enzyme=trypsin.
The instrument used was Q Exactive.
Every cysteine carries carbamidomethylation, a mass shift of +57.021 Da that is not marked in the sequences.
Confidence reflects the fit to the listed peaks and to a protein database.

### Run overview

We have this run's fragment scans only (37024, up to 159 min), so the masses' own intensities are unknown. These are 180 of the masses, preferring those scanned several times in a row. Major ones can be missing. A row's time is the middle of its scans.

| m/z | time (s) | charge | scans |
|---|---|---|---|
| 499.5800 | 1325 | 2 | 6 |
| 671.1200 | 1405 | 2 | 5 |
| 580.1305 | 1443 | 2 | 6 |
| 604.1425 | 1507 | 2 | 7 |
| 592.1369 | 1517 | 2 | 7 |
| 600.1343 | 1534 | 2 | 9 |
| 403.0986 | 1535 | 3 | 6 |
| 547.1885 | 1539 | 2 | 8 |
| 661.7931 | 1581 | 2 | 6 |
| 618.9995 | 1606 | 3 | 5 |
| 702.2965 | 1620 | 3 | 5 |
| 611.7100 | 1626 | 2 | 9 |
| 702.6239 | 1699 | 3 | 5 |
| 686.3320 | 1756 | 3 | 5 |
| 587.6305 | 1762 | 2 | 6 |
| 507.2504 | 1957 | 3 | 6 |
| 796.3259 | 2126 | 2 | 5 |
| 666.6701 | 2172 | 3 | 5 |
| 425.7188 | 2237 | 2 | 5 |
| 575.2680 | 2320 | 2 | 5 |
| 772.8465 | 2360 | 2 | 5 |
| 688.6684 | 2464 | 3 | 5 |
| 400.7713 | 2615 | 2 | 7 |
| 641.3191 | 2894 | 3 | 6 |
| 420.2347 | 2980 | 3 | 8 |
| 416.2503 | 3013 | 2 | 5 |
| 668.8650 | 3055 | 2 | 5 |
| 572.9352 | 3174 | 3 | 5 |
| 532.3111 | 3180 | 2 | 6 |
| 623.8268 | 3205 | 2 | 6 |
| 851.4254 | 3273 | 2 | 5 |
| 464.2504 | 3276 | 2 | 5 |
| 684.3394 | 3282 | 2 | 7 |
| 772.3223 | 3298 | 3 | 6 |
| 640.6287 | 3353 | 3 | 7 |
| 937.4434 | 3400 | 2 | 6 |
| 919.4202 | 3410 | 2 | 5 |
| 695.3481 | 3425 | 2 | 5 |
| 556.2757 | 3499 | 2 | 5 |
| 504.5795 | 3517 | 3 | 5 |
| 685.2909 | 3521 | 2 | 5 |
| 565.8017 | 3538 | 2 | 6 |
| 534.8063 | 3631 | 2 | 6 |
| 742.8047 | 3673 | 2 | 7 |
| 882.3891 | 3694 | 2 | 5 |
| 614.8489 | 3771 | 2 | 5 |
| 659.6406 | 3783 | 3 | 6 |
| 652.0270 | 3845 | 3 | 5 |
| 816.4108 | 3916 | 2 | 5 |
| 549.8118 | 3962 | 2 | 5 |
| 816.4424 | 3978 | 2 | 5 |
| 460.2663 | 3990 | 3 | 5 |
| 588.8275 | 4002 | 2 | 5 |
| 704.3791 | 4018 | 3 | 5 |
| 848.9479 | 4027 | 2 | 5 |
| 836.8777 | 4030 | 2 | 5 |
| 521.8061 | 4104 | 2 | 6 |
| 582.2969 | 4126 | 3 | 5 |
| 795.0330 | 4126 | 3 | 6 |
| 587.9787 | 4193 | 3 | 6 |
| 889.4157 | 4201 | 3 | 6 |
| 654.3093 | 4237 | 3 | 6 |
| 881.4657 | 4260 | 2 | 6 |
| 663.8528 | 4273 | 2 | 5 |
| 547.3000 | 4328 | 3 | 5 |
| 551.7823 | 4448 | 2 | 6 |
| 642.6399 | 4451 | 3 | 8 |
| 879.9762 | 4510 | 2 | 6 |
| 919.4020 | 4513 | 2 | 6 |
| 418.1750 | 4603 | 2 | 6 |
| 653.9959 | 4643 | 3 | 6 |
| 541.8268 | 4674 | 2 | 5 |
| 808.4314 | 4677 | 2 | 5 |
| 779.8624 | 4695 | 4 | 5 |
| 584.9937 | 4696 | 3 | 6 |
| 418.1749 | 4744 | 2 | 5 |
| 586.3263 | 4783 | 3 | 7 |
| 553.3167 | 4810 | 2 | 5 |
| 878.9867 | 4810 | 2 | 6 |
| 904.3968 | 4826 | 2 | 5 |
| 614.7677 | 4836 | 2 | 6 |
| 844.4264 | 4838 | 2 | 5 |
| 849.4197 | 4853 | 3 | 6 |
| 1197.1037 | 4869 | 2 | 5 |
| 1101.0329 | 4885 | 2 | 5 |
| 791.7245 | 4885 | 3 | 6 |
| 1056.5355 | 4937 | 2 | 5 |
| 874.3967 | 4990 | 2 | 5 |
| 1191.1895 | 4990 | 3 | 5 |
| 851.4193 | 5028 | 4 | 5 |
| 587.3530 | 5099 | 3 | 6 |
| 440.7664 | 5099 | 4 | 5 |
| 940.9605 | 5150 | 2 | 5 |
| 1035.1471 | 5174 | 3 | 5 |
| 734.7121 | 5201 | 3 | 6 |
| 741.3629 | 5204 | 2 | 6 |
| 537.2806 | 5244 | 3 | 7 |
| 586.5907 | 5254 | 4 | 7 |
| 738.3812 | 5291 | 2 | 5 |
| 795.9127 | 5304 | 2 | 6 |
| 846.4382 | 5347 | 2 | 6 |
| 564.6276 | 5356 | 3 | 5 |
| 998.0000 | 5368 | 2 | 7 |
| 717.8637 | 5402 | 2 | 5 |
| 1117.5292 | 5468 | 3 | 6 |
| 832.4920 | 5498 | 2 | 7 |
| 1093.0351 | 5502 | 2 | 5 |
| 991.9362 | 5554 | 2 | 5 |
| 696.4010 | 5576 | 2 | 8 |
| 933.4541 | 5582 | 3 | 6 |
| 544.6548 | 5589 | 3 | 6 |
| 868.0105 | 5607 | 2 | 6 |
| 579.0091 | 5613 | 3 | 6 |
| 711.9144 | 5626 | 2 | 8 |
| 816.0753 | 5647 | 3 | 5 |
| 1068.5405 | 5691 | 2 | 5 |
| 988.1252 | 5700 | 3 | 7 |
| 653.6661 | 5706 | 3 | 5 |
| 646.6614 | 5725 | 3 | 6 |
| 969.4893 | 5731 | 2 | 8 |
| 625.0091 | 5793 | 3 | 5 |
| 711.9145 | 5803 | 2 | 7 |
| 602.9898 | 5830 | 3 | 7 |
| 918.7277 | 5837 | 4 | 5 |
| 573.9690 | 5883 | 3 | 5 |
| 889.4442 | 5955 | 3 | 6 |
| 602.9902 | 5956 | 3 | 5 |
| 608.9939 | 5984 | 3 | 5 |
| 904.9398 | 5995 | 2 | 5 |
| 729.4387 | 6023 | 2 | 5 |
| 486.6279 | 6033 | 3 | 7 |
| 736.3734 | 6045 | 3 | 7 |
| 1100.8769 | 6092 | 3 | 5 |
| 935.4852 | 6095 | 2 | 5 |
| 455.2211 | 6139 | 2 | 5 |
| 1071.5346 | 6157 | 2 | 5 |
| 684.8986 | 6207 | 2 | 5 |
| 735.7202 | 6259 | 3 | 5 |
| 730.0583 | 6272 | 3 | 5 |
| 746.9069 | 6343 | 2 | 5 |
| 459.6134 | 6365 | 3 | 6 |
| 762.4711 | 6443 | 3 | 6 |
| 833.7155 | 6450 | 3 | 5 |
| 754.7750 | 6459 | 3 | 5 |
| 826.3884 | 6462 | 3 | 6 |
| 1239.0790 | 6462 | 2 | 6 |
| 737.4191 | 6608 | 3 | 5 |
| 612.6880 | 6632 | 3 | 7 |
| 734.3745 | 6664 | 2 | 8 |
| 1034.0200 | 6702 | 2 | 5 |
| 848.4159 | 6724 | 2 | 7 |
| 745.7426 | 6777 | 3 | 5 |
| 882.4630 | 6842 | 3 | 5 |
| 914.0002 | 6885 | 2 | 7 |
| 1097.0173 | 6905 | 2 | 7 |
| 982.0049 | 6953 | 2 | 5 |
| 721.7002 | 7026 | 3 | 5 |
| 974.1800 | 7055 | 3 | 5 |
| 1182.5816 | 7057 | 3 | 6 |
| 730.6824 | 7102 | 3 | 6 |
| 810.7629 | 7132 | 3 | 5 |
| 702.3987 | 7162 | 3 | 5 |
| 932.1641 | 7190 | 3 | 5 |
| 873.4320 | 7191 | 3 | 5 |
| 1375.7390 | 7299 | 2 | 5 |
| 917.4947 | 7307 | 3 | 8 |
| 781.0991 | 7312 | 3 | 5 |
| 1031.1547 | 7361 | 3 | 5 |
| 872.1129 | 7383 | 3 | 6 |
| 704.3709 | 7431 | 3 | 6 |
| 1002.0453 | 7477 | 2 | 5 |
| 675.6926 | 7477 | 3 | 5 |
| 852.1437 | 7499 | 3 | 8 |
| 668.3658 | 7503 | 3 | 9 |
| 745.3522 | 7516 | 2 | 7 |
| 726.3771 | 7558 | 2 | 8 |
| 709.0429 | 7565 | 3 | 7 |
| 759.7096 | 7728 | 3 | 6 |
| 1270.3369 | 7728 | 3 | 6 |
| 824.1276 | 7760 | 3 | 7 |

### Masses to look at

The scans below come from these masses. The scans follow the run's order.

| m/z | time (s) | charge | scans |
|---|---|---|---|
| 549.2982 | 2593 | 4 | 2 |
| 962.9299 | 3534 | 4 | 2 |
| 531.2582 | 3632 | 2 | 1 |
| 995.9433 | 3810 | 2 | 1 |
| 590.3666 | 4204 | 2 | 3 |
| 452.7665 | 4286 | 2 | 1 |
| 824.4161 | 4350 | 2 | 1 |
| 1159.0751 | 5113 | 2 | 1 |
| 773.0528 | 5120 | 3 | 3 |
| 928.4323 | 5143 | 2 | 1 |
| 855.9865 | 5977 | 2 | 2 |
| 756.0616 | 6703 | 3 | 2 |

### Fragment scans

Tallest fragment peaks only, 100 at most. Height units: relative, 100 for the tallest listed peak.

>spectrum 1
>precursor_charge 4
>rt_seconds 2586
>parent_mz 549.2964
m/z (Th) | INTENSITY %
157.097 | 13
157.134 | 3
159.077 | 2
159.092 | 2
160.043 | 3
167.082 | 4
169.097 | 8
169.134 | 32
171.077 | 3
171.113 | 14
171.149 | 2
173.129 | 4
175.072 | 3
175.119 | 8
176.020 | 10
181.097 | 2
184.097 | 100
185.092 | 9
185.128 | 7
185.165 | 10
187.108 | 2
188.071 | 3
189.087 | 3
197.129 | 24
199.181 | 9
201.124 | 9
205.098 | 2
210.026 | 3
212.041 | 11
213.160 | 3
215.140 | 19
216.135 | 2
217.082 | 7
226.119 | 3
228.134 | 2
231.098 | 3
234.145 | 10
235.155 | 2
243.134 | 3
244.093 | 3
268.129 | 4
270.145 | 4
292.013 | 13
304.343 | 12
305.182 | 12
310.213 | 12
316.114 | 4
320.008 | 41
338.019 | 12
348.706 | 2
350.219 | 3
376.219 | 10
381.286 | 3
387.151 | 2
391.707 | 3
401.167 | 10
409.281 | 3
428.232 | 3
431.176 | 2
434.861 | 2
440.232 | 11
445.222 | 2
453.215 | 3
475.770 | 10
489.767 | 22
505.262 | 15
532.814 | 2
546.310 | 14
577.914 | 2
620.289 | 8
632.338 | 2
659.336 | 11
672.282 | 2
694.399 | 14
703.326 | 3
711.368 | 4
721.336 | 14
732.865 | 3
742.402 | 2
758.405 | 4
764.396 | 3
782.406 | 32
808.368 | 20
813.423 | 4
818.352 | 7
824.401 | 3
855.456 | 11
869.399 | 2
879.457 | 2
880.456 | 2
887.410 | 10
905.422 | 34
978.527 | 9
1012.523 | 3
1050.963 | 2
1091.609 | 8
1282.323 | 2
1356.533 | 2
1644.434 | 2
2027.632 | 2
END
Ranking:
  VLHHSHAPVLVVPSTDEAASK: 99%
Ions assigned: 185.165 -> a2 | 213.160 -> b2 | 216.135 -> y2-H2O | 234.145 -> y2 | 305.182 -> y3 | 310.213 -> int PVL | 316.114 -> int DEA | 350.219 -> b3 | 376.219 -> y4 | 387.151 -> int DEAA | 391.707 -> b7(2+) | 401.167 -> int PSTD | 409.281 -> int PVLV | 440.232 -> b8(2+) | 453.215 -> y9(2+) | 489.767 -> b9(2+) | 505.262 -> y5 | 546.310 -> b10(2+) | 620.289 -> y6 | 703.326 -> y7-H2O | 711.368 -> b6 | 721.336 -> y7 | 742.402 -> y15(2+) | 764.396 -> b7-H2O | 782.406 -> b7 | 808.368 -> y8 | 879.457 -> b8 | 880.456 -> b8 13C | 887.410 -> y9-H2O | 905.422 -> y9 | 978.527 -> b9 | 1091.609 -> b10

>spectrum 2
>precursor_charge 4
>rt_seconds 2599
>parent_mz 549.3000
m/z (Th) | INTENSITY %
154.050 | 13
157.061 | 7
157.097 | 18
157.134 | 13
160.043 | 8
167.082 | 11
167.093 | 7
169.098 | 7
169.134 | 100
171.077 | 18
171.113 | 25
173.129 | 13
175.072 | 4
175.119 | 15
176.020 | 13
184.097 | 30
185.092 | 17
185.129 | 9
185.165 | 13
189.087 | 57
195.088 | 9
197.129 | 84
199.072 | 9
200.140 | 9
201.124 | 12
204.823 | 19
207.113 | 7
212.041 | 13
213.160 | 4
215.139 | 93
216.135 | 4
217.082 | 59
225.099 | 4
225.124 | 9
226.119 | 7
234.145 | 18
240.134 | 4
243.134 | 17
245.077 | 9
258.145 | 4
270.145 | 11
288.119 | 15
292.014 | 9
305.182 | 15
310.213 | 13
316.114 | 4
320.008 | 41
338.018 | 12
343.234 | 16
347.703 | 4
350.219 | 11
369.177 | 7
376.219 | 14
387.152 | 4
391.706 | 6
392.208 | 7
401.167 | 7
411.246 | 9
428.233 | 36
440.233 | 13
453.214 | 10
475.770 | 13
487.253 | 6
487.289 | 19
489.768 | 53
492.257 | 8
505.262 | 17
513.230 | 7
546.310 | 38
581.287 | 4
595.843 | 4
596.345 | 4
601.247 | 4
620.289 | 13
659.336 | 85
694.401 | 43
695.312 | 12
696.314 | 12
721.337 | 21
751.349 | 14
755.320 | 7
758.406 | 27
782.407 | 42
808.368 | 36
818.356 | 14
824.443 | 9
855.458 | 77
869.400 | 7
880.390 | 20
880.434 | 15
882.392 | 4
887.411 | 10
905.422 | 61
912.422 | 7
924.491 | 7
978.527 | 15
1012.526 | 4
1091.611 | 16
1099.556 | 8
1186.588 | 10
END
The same precursor as scan 1 and at about the same time. Shared peaks include scan 1's y3, y4, y5, y6, y7, y8, y9 and y9(2+).
Ranking:
  VLHHSHAPVLVVPSTDEAASK: 90%
Ions assigned: 185.165 -> a2 | 213.160 -> b2 | 216.135 -> y2-H2O | 234.145 -> y2 | 305.182 -> y3 | 310.213 -> int PVL | 316.114 -> int DEA | 350.219 -> b3 | 376.219 -> y4 | 387.152 -> int DEAA | 391.706 -> b7(2+) | 401.167 -> int PSTD | 440.233 -> b8(2+) | 453.214 -> y9(2+) | 487.253 -> y5-H2O | 489.768 -> b9(2+) | 505.262 -> y5 | 546.310 -> b10(2+) | 595.843 -> b11(2+) | 596.345 -> b11(2+) 13C | 601.247 -> int PSTDEA | 620.289 -> y6 | 721.337 -> y7 | 782.407 -> b7 | 808.368 -> y8 | 887.411 -> y9-H2O | 905.422 -> y9 | 978.527 -> b9 | 1091.611 -> b10

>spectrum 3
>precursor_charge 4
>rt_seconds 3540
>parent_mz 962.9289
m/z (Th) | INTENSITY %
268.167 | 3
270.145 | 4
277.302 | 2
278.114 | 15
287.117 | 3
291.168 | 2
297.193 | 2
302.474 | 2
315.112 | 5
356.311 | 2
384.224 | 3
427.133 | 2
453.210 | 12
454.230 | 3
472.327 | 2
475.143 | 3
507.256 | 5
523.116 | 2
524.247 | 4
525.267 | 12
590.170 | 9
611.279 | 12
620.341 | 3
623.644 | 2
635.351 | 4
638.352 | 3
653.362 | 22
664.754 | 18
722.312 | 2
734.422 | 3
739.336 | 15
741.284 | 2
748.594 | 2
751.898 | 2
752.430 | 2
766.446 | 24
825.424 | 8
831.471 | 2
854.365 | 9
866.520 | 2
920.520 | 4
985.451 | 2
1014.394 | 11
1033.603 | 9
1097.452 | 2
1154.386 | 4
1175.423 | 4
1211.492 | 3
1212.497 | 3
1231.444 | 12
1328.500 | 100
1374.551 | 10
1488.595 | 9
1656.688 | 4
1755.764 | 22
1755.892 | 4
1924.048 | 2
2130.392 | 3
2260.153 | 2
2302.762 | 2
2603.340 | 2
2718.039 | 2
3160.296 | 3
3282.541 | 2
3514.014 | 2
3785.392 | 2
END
Ranking:
  YNPVTHLCCNDNPAVKPASPTAIPGCCDQSAYDR: 90%
Ions assigned: 268.167 -> int PAV | 270.145 -> int PTA | 278.114 -> b2 | 297.193 -> int KPA | 315.112 -> int PGC | 384.224 -> int KPAS | 453.210 -> y3 | 454.230 -> int PASPT | 475.143 -> int PGCC | 524.247 -> y4 | 525.267 -> int PASPTA | 590.170 -> int PGCCD | 611.279 -> y5 | 664.754 -> y11(2+) | 722.312 -> y6-NH3 | 739.336 -> y6 | 825.424 -> b7 | 854.365 -> y7 | 985.451 -> b8 | 1014.394 -> y8 | 1231.444 -> y10 | 1328.500 -> y11 | 1374.551 -> b11 | 1488.595 -> b12 | 1656.688 -> b14 | 1755.764 -> b15

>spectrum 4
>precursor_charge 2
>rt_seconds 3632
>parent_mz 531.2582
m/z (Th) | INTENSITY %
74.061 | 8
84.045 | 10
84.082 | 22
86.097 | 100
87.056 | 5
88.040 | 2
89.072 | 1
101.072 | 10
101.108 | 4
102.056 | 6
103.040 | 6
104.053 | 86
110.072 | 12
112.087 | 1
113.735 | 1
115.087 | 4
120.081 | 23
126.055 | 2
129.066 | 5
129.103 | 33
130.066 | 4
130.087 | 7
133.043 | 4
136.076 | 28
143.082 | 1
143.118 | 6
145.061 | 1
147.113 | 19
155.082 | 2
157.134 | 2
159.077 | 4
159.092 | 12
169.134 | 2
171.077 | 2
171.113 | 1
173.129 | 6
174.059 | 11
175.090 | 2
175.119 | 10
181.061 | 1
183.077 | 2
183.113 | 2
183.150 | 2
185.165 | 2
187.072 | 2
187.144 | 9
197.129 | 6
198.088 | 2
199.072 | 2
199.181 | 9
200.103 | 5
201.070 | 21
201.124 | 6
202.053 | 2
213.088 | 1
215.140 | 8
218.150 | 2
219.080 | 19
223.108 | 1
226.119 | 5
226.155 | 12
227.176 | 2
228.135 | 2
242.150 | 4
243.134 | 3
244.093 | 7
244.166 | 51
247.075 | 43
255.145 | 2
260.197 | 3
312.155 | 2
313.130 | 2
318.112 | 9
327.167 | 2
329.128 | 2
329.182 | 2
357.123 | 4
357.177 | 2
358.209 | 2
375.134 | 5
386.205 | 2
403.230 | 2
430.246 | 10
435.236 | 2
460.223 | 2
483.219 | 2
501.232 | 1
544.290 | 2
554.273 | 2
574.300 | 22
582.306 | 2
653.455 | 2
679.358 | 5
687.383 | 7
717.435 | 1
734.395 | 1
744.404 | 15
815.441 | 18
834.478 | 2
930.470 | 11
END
Ranking:
  MDAGIGSWPK: 99%
Ions assigned: 84.082 -> K-NH3 immonium | 86.097 -> L/I immonium | 88.040 -> D immonium | 101.072 -> int AG-CO | 101.108 -> K immonium | 104.053 -> M immonium | 129.066 -> int AG | 129.103 -> y1-H2O | 130.087 -> y1-NH3 | 143.118 -> int GI-CO | 145.061 -> int GS | 147.113 -> y1 | 159.077 -> int DA-CO | 159.092 -> W immonium | 171.113 -> int GI | 187.072 -> int DA | 219.080 -> a2 | 226.155 -> y2-H2O | 228.135 -> int GIG | 242.150 -> int AGI | 244.093 -> int DAG | 244.166 -> y2 | 247.075 -> b2 | 318.112 -> b3 | 357.123 -> b4-H2O | 357.177 -> int DAGI | 375.134 -> b4 | 430.246 -> y3 | 574.300 -> y5 | 687.383 -> y6 | 744.404 -> y7 | 815.441 -> y8 | 930.470 -> y9

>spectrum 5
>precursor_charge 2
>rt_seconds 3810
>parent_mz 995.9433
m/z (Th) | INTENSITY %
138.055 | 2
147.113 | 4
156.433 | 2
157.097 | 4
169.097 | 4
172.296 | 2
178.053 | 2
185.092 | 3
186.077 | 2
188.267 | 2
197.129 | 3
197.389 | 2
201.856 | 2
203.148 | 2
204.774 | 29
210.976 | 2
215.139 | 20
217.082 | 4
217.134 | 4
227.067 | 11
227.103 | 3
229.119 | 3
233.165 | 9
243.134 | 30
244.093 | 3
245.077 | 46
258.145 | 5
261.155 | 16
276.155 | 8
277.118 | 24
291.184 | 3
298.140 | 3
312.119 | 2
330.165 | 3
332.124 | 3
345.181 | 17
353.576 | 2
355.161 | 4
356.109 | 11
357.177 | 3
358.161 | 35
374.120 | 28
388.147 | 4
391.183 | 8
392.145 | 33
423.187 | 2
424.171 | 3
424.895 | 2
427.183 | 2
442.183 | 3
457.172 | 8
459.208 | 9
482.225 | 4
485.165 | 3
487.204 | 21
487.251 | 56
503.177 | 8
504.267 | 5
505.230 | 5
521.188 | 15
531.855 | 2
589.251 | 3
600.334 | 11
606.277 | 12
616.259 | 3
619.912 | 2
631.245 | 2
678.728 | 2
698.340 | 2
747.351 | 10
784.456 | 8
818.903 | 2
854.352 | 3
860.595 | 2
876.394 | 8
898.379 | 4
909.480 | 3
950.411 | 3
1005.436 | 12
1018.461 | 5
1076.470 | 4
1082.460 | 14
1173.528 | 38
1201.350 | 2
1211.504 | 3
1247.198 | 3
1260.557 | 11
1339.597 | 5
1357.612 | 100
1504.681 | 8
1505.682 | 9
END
Ranking:
  IEDEFPSPAEENELDEK: 99%
Ions assigned: 147.113 -> y1 | 215.139 -> a2 | 243.134 -> b2 | 258.145 -> y2-H2O | 276.155 -> y2 | 298.140 -> int PAE | 330.165 -> a3 | 356.109 -> int EDE-H2O | 357.177 -> int NEL | 358.161 -> b3 | 374.120 -> int EDE | 391.183 -> y3 | 392.145 -> int DEF | 427.183 -> int PAEE | 459.208 -> a4 | 482.225 -> int PSPAE | 487.204 -> b4 | 504.267 -> y4 | 521.188 -> int EDEF | 616.259 -> b5-H2O | 747.351 -> y6 | 876.394 -> y7 | 1005.436 -> y8 | 1076.470 -> y9 | 1173.528 -> y10 | 1260.557 -> y11 | 1339.597 -> y12-H2O | 1357.612 -> y12 | 1504.681 -> y13 | 1505.682 -> y13 13C

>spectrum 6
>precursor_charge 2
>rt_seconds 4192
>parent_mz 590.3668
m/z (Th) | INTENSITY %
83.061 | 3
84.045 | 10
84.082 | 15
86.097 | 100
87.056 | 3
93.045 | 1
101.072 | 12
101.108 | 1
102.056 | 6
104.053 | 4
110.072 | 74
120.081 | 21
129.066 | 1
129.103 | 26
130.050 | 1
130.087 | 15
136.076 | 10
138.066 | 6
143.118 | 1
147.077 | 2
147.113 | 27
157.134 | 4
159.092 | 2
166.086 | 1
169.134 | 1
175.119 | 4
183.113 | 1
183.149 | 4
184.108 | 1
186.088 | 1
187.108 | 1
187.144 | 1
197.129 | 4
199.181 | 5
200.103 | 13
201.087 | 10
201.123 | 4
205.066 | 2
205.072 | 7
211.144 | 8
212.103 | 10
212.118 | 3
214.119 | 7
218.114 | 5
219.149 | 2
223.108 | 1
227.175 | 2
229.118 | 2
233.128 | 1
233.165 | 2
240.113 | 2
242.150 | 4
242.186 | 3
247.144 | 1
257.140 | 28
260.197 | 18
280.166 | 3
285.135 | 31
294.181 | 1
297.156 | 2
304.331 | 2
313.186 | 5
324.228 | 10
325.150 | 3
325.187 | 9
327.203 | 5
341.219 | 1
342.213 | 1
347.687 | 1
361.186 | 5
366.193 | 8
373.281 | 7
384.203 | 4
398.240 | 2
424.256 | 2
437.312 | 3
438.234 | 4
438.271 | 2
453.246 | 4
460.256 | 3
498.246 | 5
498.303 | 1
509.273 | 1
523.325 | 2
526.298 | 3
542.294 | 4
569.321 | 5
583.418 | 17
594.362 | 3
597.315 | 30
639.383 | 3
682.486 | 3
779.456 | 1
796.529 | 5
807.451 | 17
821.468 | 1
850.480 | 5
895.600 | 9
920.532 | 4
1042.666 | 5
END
Ranking:
  HFVNVPIILK: 99%
Ions assigned: 84.082 -> K-NH3 immonium | 86.097 -> L/I immonium | 87.056 -> N immonium | 101.108 -> K immonium | 110.072 -> H immonium | 120.081 -> F immonium | 129.103 -> y1-H2O | 130.087 -> y1-NH3 | 147.113 -> y1 | 169.134 -> int VP-CO | 183.149 -> int PI-CO | 197.129 -> int VP | 199.181 -> int II-CO | 211.144 -> int PI | 214.119 -> int VN | 219.149 -> int FV-CO | 227.175 -> int II | 242.186 -> y2-H2O | 247.144 -> int FV | 257.140 -> a2 | 260.197 -> y2 | 285.135 -> b2 | 313.186 -> int VNV | 324.228 -> int PII | 347.687 -> b6(2+) | 361.186 -> int FVN | 366.193 -> b3-H2O | 373.281 -> y3 | 384.203 -> b3 | 424.256 -> int NVPI | 437.312 -> int PIIL | 460.256 -> int FVNV | 498.246 -> b4 | 569.321 -> a5 | 583.418 -> y5 | 597.315 -> b5 | 682.486 -> y6 | 779.456 -> a7 | 796.529 -> y7 | 807.451 -> b7 | 895.600 -> y8 | 920.532 -> b8 | 1042.666 -> y9

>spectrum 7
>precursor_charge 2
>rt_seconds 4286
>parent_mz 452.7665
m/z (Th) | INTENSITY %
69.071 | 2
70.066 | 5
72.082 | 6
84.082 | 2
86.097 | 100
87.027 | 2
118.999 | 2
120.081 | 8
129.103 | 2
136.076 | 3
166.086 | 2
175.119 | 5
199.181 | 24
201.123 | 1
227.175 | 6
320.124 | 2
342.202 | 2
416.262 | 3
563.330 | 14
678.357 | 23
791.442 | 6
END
Ranking:
  ILDFGIAR: 50%
  ILDFGLAR: 50%
Ions assigned (top candidate): 86.097 -> L/I immonium | 120.081 -> F immonium | 175.119 -> y1 | 199.181 -> a2 | 227.175 -> b2 | 320.124 -> int DFG | 342.202 -> b3 | 416.262 -> y4 | 563.330 -> y5 | 678.357 -> y6 | 791.442 -> y7

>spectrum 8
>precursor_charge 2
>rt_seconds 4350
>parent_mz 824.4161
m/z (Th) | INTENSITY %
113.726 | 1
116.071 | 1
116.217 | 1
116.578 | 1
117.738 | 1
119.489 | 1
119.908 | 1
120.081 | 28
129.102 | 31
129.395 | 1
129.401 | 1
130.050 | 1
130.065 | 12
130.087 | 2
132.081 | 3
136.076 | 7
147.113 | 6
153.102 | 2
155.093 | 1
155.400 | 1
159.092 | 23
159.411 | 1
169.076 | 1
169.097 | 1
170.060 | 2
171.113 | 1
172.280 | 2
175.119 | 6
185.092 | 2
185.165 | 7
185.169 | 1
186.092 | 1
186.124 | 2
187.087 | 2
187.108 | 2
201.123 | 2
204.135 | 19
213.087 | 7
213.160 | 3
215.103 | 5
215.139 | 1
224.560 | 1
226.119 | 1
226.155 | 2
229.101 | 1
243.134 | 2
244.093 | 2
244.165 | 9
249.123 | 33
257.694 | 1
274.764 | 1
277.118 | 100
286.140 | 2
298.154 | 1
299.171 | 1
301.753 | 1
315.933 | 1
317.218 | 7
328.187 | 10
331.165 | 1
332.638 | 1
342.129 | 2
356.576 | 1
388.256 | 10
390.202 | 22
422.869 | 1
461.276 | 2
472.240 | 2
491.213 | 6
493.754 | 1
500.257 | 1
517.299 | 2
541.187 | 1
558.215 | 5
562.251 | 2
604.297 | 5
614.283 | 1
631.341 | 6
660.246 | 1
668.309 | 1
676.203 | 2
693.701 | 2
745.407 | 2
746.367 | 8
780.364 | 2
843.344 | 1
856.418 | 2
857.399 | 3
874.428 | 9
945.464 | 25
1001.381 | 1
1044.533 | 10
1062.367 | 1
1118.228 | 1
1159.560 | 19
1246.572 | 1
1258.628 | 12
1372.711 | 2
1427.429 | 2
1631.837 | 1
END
Ranking:
  FEIVDVAQDNEALGK: 99%
Ions assigned: 120.081 -> F immonium | 129.102 -> y1-H2O | 130.087 -> y1-NH3 | 147.113 -> y1 | 171.113 -> int VA | 185.165 -> int IV-CO | 186.124 -> y2-H2O | 187.108 -> y2-NH3 | 204.135 -> y2 | 213.160 -> int IV | 215.103 -> int VD | 215.139 -> int EI-CO | 243.134 -> int EI | 244.093 -> int QD | 249.123 -> a2 | 277.118 -> b2 | 286.140 -> int DVA | 299.171 -> int VAQ | 317.218 -> y3 | 328.187 -> int IVD | 388.256 -> y4 | 390.202 -> b3 | 517.299 -> y5 | 604.297 -> b5 | 631.341 -> y6 | 746.367 -> y7 | 856.418 -> y8-H2O | 857.399 -> y8-NH3 | 874.428 -> y8 | 945.464 -> y9 | 1044.533 -> y10 | 1159.560 -> y11 | 1258.628 -> y12

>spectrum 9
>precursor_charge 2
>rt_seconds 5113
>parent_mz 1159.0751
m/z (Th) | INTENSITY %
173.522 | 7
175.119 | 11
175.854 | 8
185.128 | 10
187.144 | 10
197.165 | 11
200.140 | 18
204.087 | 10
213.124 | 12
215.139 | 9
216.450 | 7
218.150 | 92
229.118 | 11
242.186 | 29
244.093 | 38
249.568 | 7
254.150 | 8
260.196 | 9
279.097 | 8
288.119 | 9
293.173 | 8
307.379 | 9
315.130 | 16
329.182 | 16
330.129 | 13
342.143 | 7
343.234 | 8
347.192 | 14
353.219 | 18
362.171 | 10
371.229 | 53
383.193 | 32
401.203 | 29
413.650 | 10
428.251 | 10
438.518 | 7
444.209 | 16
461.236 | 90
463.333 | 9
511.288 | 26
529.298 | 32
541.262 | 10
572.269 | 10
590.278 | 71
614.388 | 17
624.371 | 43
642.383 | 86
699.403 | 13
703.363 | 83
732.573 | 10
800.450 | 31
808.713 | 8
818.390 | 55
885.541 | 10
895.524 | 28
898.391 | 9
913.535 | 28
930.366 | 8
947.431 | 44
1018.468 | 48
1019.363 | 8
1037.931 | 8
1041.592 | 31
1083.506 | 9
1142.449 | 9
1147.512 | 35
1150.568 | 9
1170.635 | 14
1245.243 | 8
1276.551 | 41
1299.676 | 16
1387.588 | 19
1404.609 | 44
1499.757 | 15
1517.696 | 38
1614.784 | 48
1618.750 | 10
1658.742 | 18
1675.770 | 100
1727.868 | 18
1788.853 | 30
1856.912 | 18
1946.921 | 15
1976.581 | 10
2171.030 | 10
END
Ranking:
  KLEGTIGTLQEEAEDLENEAK: 99%
Ions assigned: 187.144 -> int TI-CO | 200.140 -> y2-H2O | 215.139 -> int TI | 218.150 -> y2 | 229.118 -> int DL | 242.186 -> b2 | 244.093 -> int EN | 288.119 -> int EGT | 315.130 -> int NEA | 329.182 -> y3-H2O | 330.129 -> int EEA | 343.234 -> a3 | 347.192 -> y3 | 353.219 -> b3-H2O | 371.229 -> b3 | 401.203 -> int LEGT | 428.251 -> b4 | 444.209 -> y4-NH3 | 461.236 -> y4 | 511.288 -> b5-H2O | 529.298 -> b5 | 572.269 -> y5-H2O | 590.278 -> y5 | 614.388 -> a6 | 624.371 -> b6-H2O | 642.383 -> b6 | 699.403 -> b7 | 703.363 -> y6 | 800.450 -> b8 | 818.390 -> y7 | 885.541 -> a9 | 895.524 -> b9-H2O | 913.535 -> b9 | 947.431 -> y8 | 1018.468 -> y9 | 1041.592 -> b10 | 1147.512 -> y10 | 1150.568 -> prec-NH3(2+) | 1170.635 -> b11 | 1276.551 -> y11 | 1299.676 -> b12 | 1387.588 -> y12-NH3 | 1404.609 -> y12 | 1499.757 -> b14 | 1517.696 -> y13 | 1614.784 -> b15 | 1618.750 -> y14 | 1658.742 -> y15-NH3 | 1675.770 -> y15 | 1727.868 -> b16 | 1788.853 -> y16 | 1856.912 -> b17 | 1946.921 -> y18 | 2171.030 -> b20

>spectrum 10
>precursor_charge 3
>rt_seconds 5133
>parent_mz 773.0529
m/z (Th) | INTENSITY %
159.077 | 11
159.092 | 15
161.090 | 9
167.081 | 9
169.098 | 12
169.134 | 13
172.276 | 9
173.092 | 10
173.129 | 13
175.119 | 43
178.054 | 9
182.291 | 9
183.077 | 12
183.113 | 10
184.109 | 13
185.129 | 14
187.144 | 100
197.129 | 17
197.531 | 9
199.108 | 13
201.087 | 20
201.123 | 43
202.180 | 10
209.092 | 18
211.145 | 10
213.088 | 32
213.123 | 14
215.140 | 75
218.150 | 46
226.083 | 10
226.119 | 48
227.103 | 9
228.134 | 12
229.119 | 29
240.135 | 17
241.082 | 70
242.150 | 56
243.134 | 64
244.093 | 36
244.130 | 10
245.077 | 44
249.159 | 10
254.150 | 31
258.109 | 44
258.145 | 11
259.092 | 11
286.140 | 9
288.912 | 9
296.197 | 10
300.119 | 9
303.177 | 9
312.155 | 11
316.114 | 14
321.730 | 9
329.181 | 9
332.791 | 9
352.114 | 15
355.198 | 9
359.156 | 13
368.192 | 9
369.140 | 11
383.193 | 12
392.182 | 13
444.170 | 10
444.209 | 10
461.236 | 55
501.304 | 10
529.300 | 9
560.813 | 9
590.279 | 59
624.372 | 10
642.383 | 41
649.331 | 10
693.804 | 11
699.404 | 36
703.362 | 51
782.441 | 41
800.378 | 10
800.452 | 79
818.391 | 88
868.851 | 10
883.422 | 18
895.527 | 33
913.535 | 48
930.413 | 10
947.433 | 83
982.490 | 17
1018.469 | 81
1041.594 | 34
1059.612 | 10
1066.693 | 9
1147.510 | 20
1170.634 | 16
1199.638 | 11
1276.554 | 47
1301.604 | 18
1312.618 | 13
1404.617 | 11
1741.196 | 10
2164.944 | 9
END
The same neutral mass as scan 9, at another charge and at about the same time. Shared peaks include that scan's y5, y6, y7, y8, y9, y10, y11 and y12.
Ranking:
  KLEGTIGTLQEEAEDLENEAK: 98%
Ions assigned: 159.077 -> int GT | 173.092 -> int EA-CO | 183.077 -> int EA-H2O | 187.144 -> int TI-CO | 197.129 -> int TI-H2O | 201.087 -> int EA | 201.123 -> y2-NH3 | 215.140 -> int TI | 218.150 -> y2 | 226.083 -> int EN-H2O | 229.119 -> int DL | 241.082 -> int EE-H2O | 242.150 -> int LQ | 243.134 -> int LE | 244.093 -> int EN | 245.077 -> int ED | 258.109 -> int QE | 259.092 -> int EE | 316.114 -> int AED | 329.181 -> y3-H2O | 444.170 -> int ENEA | 444.209 -> y4-NH3 | 461.236 -> y4 | 501.304 -> a5 | 529.300 -> b5 | 590.279 -> y5 | 624.372 -> b6-H2O | 642.383 -> b6 | 693.804 -> y12-H2O(2+) | 699.404 -> b7 | 703.362 -> y6 | 782.441 -> b8-H2O | 800.378 -> y7-H2O | 800.452 -> b8 | 818.391 -> y7 | 895.527 -> b9-H2O | 913.535 -> b9 | 930.413 -> y8-NH3 | 947.433 -> y8 | 1018.469 -> y9 | 1041.594 -> b10 | 1147.510 -> y10 | 1170.634 -> b11 | 1276.554 -> y11 | 1404.617 -> y12

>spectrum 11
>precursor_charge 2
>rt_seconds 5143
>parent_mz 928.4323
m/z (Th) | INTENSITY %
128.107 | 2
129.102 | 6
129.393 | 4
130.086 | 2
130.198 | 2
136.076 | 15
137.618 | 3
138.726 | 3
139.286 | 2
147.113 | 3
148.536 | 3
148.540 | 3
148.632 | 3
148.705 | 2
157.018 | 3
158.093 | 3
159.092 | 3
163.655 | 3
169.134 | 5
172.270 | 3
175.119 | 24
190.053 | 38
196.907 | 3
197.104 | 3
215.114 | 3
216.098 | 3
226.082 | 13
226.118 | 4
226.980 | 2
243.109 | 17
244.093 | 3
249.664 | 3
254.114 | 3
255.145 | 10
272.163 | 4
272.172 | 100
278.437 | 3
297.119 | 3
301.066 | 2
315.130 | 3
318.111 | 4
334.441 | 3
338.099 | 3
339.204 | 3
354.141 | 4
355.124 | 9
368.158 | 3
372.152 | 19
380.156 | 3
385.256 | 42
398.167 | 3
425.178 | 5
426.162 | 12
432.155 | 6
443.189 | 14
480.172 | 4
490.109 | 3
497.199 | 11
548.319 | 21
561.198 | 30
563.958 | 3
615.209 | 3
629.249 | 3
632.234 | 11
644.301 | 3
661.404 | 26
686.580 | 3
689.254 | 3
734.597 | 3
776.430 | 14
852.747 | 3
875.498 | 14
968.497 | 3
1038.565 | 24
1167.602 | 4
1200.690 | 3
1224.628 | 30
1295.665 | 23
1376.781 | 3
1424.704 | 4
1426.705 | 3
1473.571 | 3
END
Ranking:
  [Acetyl]-M[Oxidation]QNEAGEYVDLYIPR: 99%
Ions assigned: 136.076 -> Y immonium | 158.093 -> y1-NH3 | 175.119 -> y1 | 190.053 -> b1 | 215.114 -> int QN-CO | 216.098 -> int NE-CO | 226.082 -> int NE-H2O | 243.109 -> int QN | 244.093 -> int NE | 254.114 -> b2-CH4SO | 255.145 -> y2-NH3 | 272.172 -> y2 | 297.119 -> int NEA-H2O | 315.130 -> int NEA | 318.111 -> b2 | 354.141 -> int QNE-H2O | 368.158 -> b3-CH4SO | 372.152 -> int QNE | 385.256 -> y3 | 432.155 -> b3 | 443.189 -> int QNEA | 497.199 -> b4-CH4SO | 548.319 -> y4 | 561.198 -> b4 | 615.209 -> b5-NH3 | 632.234 -> b5 | 661.404 -> y5 | 689.254 -> b6 | 776.430 -> y6 | 875.498 -> y7 | 1038.565 -> y8 | 1167.602 -> y9 | 1224.628 -> y10 | 1295.665 -> y11 | 1424.704 -> y12

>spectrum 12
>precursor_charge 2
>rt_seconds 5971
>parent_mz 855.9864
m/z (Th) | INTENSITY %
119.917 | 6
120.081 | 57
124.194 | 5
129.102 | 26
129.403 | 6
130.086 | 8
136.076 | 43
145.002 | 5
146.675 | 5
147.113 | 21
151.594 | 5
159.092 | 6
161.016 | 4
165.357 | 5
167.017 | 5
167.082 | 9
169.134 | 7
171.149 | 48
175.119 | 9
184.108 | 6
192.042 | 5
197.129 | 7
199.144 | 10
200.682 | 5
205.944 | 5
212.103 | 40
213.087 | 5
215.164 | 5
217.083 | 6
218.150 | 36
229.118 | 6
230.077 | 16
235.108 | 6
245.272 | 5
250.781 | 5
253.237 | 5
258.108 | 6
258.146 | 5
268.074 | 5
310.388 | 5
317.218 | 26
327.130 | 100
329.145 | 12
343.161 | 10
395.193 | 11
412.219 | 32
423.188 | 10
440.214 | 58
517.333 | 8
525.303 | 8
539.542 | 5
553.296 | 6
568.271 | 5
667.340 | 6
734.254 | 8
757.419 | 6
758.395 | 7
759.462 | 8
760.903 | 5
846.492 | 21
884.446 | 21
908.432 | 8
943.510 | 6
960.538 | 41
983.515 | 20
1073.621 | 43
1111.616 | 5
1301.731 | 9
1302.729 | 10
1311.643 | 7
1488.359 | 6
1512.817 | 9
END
Ranking:
  VVPNDILNSLETVVAK: 99%
Ions assigned: 129.102 -> y1-H2O | 130.086 -> y1-NH3 | 147.113 -> y1 | 171.149 -> a2 | 199.144 -> b2 | 218.150 -> y2 | 317.218 -> y3 | 327.130 -> int PND | 343.161 -> int NDI | 440.214 -> int PNDI | 517.333 -> y5 | 553.296 -> int PNDIL | 667.340 -> int PNDILN | 759.462 -> y7 | 846.492 -> y8 | 943.510 -> y9-NH3 | 960.538 -> y9 | 1073.621 -> y10 | 1301.731 -> y12 | 1302.729 -> y12 13C | 1512.817 -> y14

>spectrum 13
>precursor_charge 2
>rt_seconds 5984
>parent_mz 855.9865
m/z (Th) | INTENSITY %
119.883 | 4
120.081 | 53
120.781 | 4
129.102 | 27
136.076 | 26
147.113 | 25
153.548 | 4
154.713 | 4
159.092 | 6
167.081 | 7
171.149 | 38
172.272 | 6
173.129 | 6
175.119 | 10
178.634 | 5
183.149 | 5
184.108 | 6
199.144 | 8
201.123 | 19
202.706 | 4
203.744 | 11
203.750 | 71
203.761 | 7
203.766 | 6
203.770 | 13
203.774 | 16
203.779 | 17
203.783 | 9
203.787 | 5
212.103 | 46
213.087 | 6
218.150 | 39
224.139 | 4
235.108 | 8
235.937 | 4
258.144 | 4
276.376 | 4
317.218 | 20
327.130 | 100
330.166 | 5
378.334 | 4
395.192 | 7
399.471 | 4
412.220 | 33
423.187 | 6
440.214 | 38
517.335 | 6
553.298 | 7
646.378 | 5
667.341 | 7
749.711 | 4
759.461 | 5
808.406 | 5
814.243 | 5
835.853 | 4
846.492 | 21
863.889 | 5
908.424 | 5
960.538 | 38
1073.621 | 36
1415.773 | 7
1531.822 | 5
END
Same precursor as scan 12 and at about the same time. Shared peaks include scan 12's y1, y2, y3, y5, y7, y8, y9 and y10.
Ranking:
  VVPNDILNSLETVVAK: 99%
Ions assigned: 129.102 -> y1-H2O | 147.113 -> y1 | 171.149 -> a2 | 199.144 -> b2 | 201.123 -> y2-NH3 | 218.150 -> y2 | 317.218 -> y3 | 327.130 -> int PND | 330.166 -> int SLE | 440.214 -> int PNDI | 517.335 -> y5 | 553.298 -> int PNDIL | 646.378 -> y6 | 667.341 -> int PNDILN | 759.461 -> y7 | 846.492 -> y8 | 960.538 -> y9 | 1073.621 -> y10 | 1415.773 -> y13

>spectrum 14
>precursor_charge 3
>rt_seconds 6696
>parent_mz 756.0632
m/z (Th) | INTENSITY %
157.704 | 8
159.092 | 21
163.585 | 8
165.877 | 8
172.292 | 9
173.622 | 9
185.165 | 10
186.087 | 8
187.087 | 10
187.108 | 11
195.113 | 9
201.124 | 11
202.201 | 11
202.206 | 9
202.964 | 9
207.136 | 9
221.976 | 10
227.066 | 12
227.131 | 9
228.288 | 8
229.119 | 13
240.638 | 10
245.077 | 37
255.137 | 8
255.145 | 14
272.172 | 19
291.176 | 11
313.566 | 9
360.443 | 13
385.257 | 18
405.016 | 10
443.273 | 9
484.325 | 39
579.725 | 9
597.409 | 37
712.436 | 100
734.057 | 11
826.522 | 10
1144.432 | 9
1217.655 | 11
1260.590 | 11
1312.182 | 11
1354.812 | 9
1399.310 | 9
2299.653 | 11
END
Ranking:
  EDVNDLLHLDNYIDLVIPR: 90%
Ions assigned: 201.124 -> int DL-CO | 227.066 -> b2-H2O | 229.119 -> int DL | 245.077 -> b2 | 255.145 -> y2-NH3 | 272.172 -> y2 | 385.257 -> y3 | 484.325 -> y4 | 597.409 -> y5 | 712.436 -> y6 | 1217.655 -> y10 | 1260.590 -> b11-H2O

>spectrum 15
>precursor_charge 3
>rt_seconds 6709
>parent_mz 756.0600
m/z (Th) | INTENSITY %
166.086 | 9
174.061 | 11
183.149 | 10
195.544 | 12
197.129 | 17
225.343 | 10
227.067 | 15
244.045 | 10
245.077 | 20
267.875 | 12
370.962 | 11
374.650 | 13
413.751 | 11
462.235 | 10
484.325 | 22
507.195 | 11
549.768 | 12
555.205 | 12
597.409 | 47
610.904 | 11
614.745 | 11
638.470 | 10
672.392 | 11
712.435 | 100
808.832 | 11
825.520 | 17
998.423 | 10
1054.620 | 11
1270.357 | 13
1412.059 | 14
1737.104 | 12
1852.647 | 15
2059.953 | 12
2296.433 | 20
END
The same precursor as scan 14 and at about the same time. Recurring here: that scan's b2, y4, y5 and y6.
Ranking:
  EDVNDLLHLDNYIDLVIPR: 90%
Ions assigned: 227.067 -> b2-H2O | 245.077 -> b2 | 484.325 -> y4 | 555.205 -> b5-H2O | 597.409 -> y5 | 712.435 -> y6 | 825.520 -> y7

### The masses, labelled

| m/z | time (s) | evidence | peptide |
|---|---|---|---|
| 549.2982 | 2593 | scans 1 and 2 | VLHHSHAPVLVVPSTDEAASK |
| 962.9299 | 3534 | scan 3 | YNPVTHLCCNDNPAVKPASPTAIPGCCDQSAYDR |
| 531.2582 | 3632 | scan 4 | MDAGIGSWPK |
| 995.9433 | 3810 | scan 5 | IEDEFPSPAEENELDEK |
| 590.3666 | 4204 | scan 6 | HFVNVPIILK |
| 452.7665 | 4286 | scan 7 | ILDFGIAR (I or L uncertain) |
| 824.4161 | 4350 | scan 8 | FEIVDVAQDNEALGK |
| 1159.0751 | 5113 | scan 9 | KLEGTIGTLQEEAEDLENEAK |
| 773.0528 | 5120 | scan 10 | KLEGTIGTLQEEAEDLENEAK |
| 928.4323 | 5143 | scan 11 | [Acetyl]-M[Oxidation]QNEAGEYVDLYIPR |
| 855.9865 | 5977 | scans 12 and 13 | VVPNDILNSLETVVAK |
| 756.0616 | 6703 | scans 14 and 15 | EDVNDLLHLDNYIDLVIPR |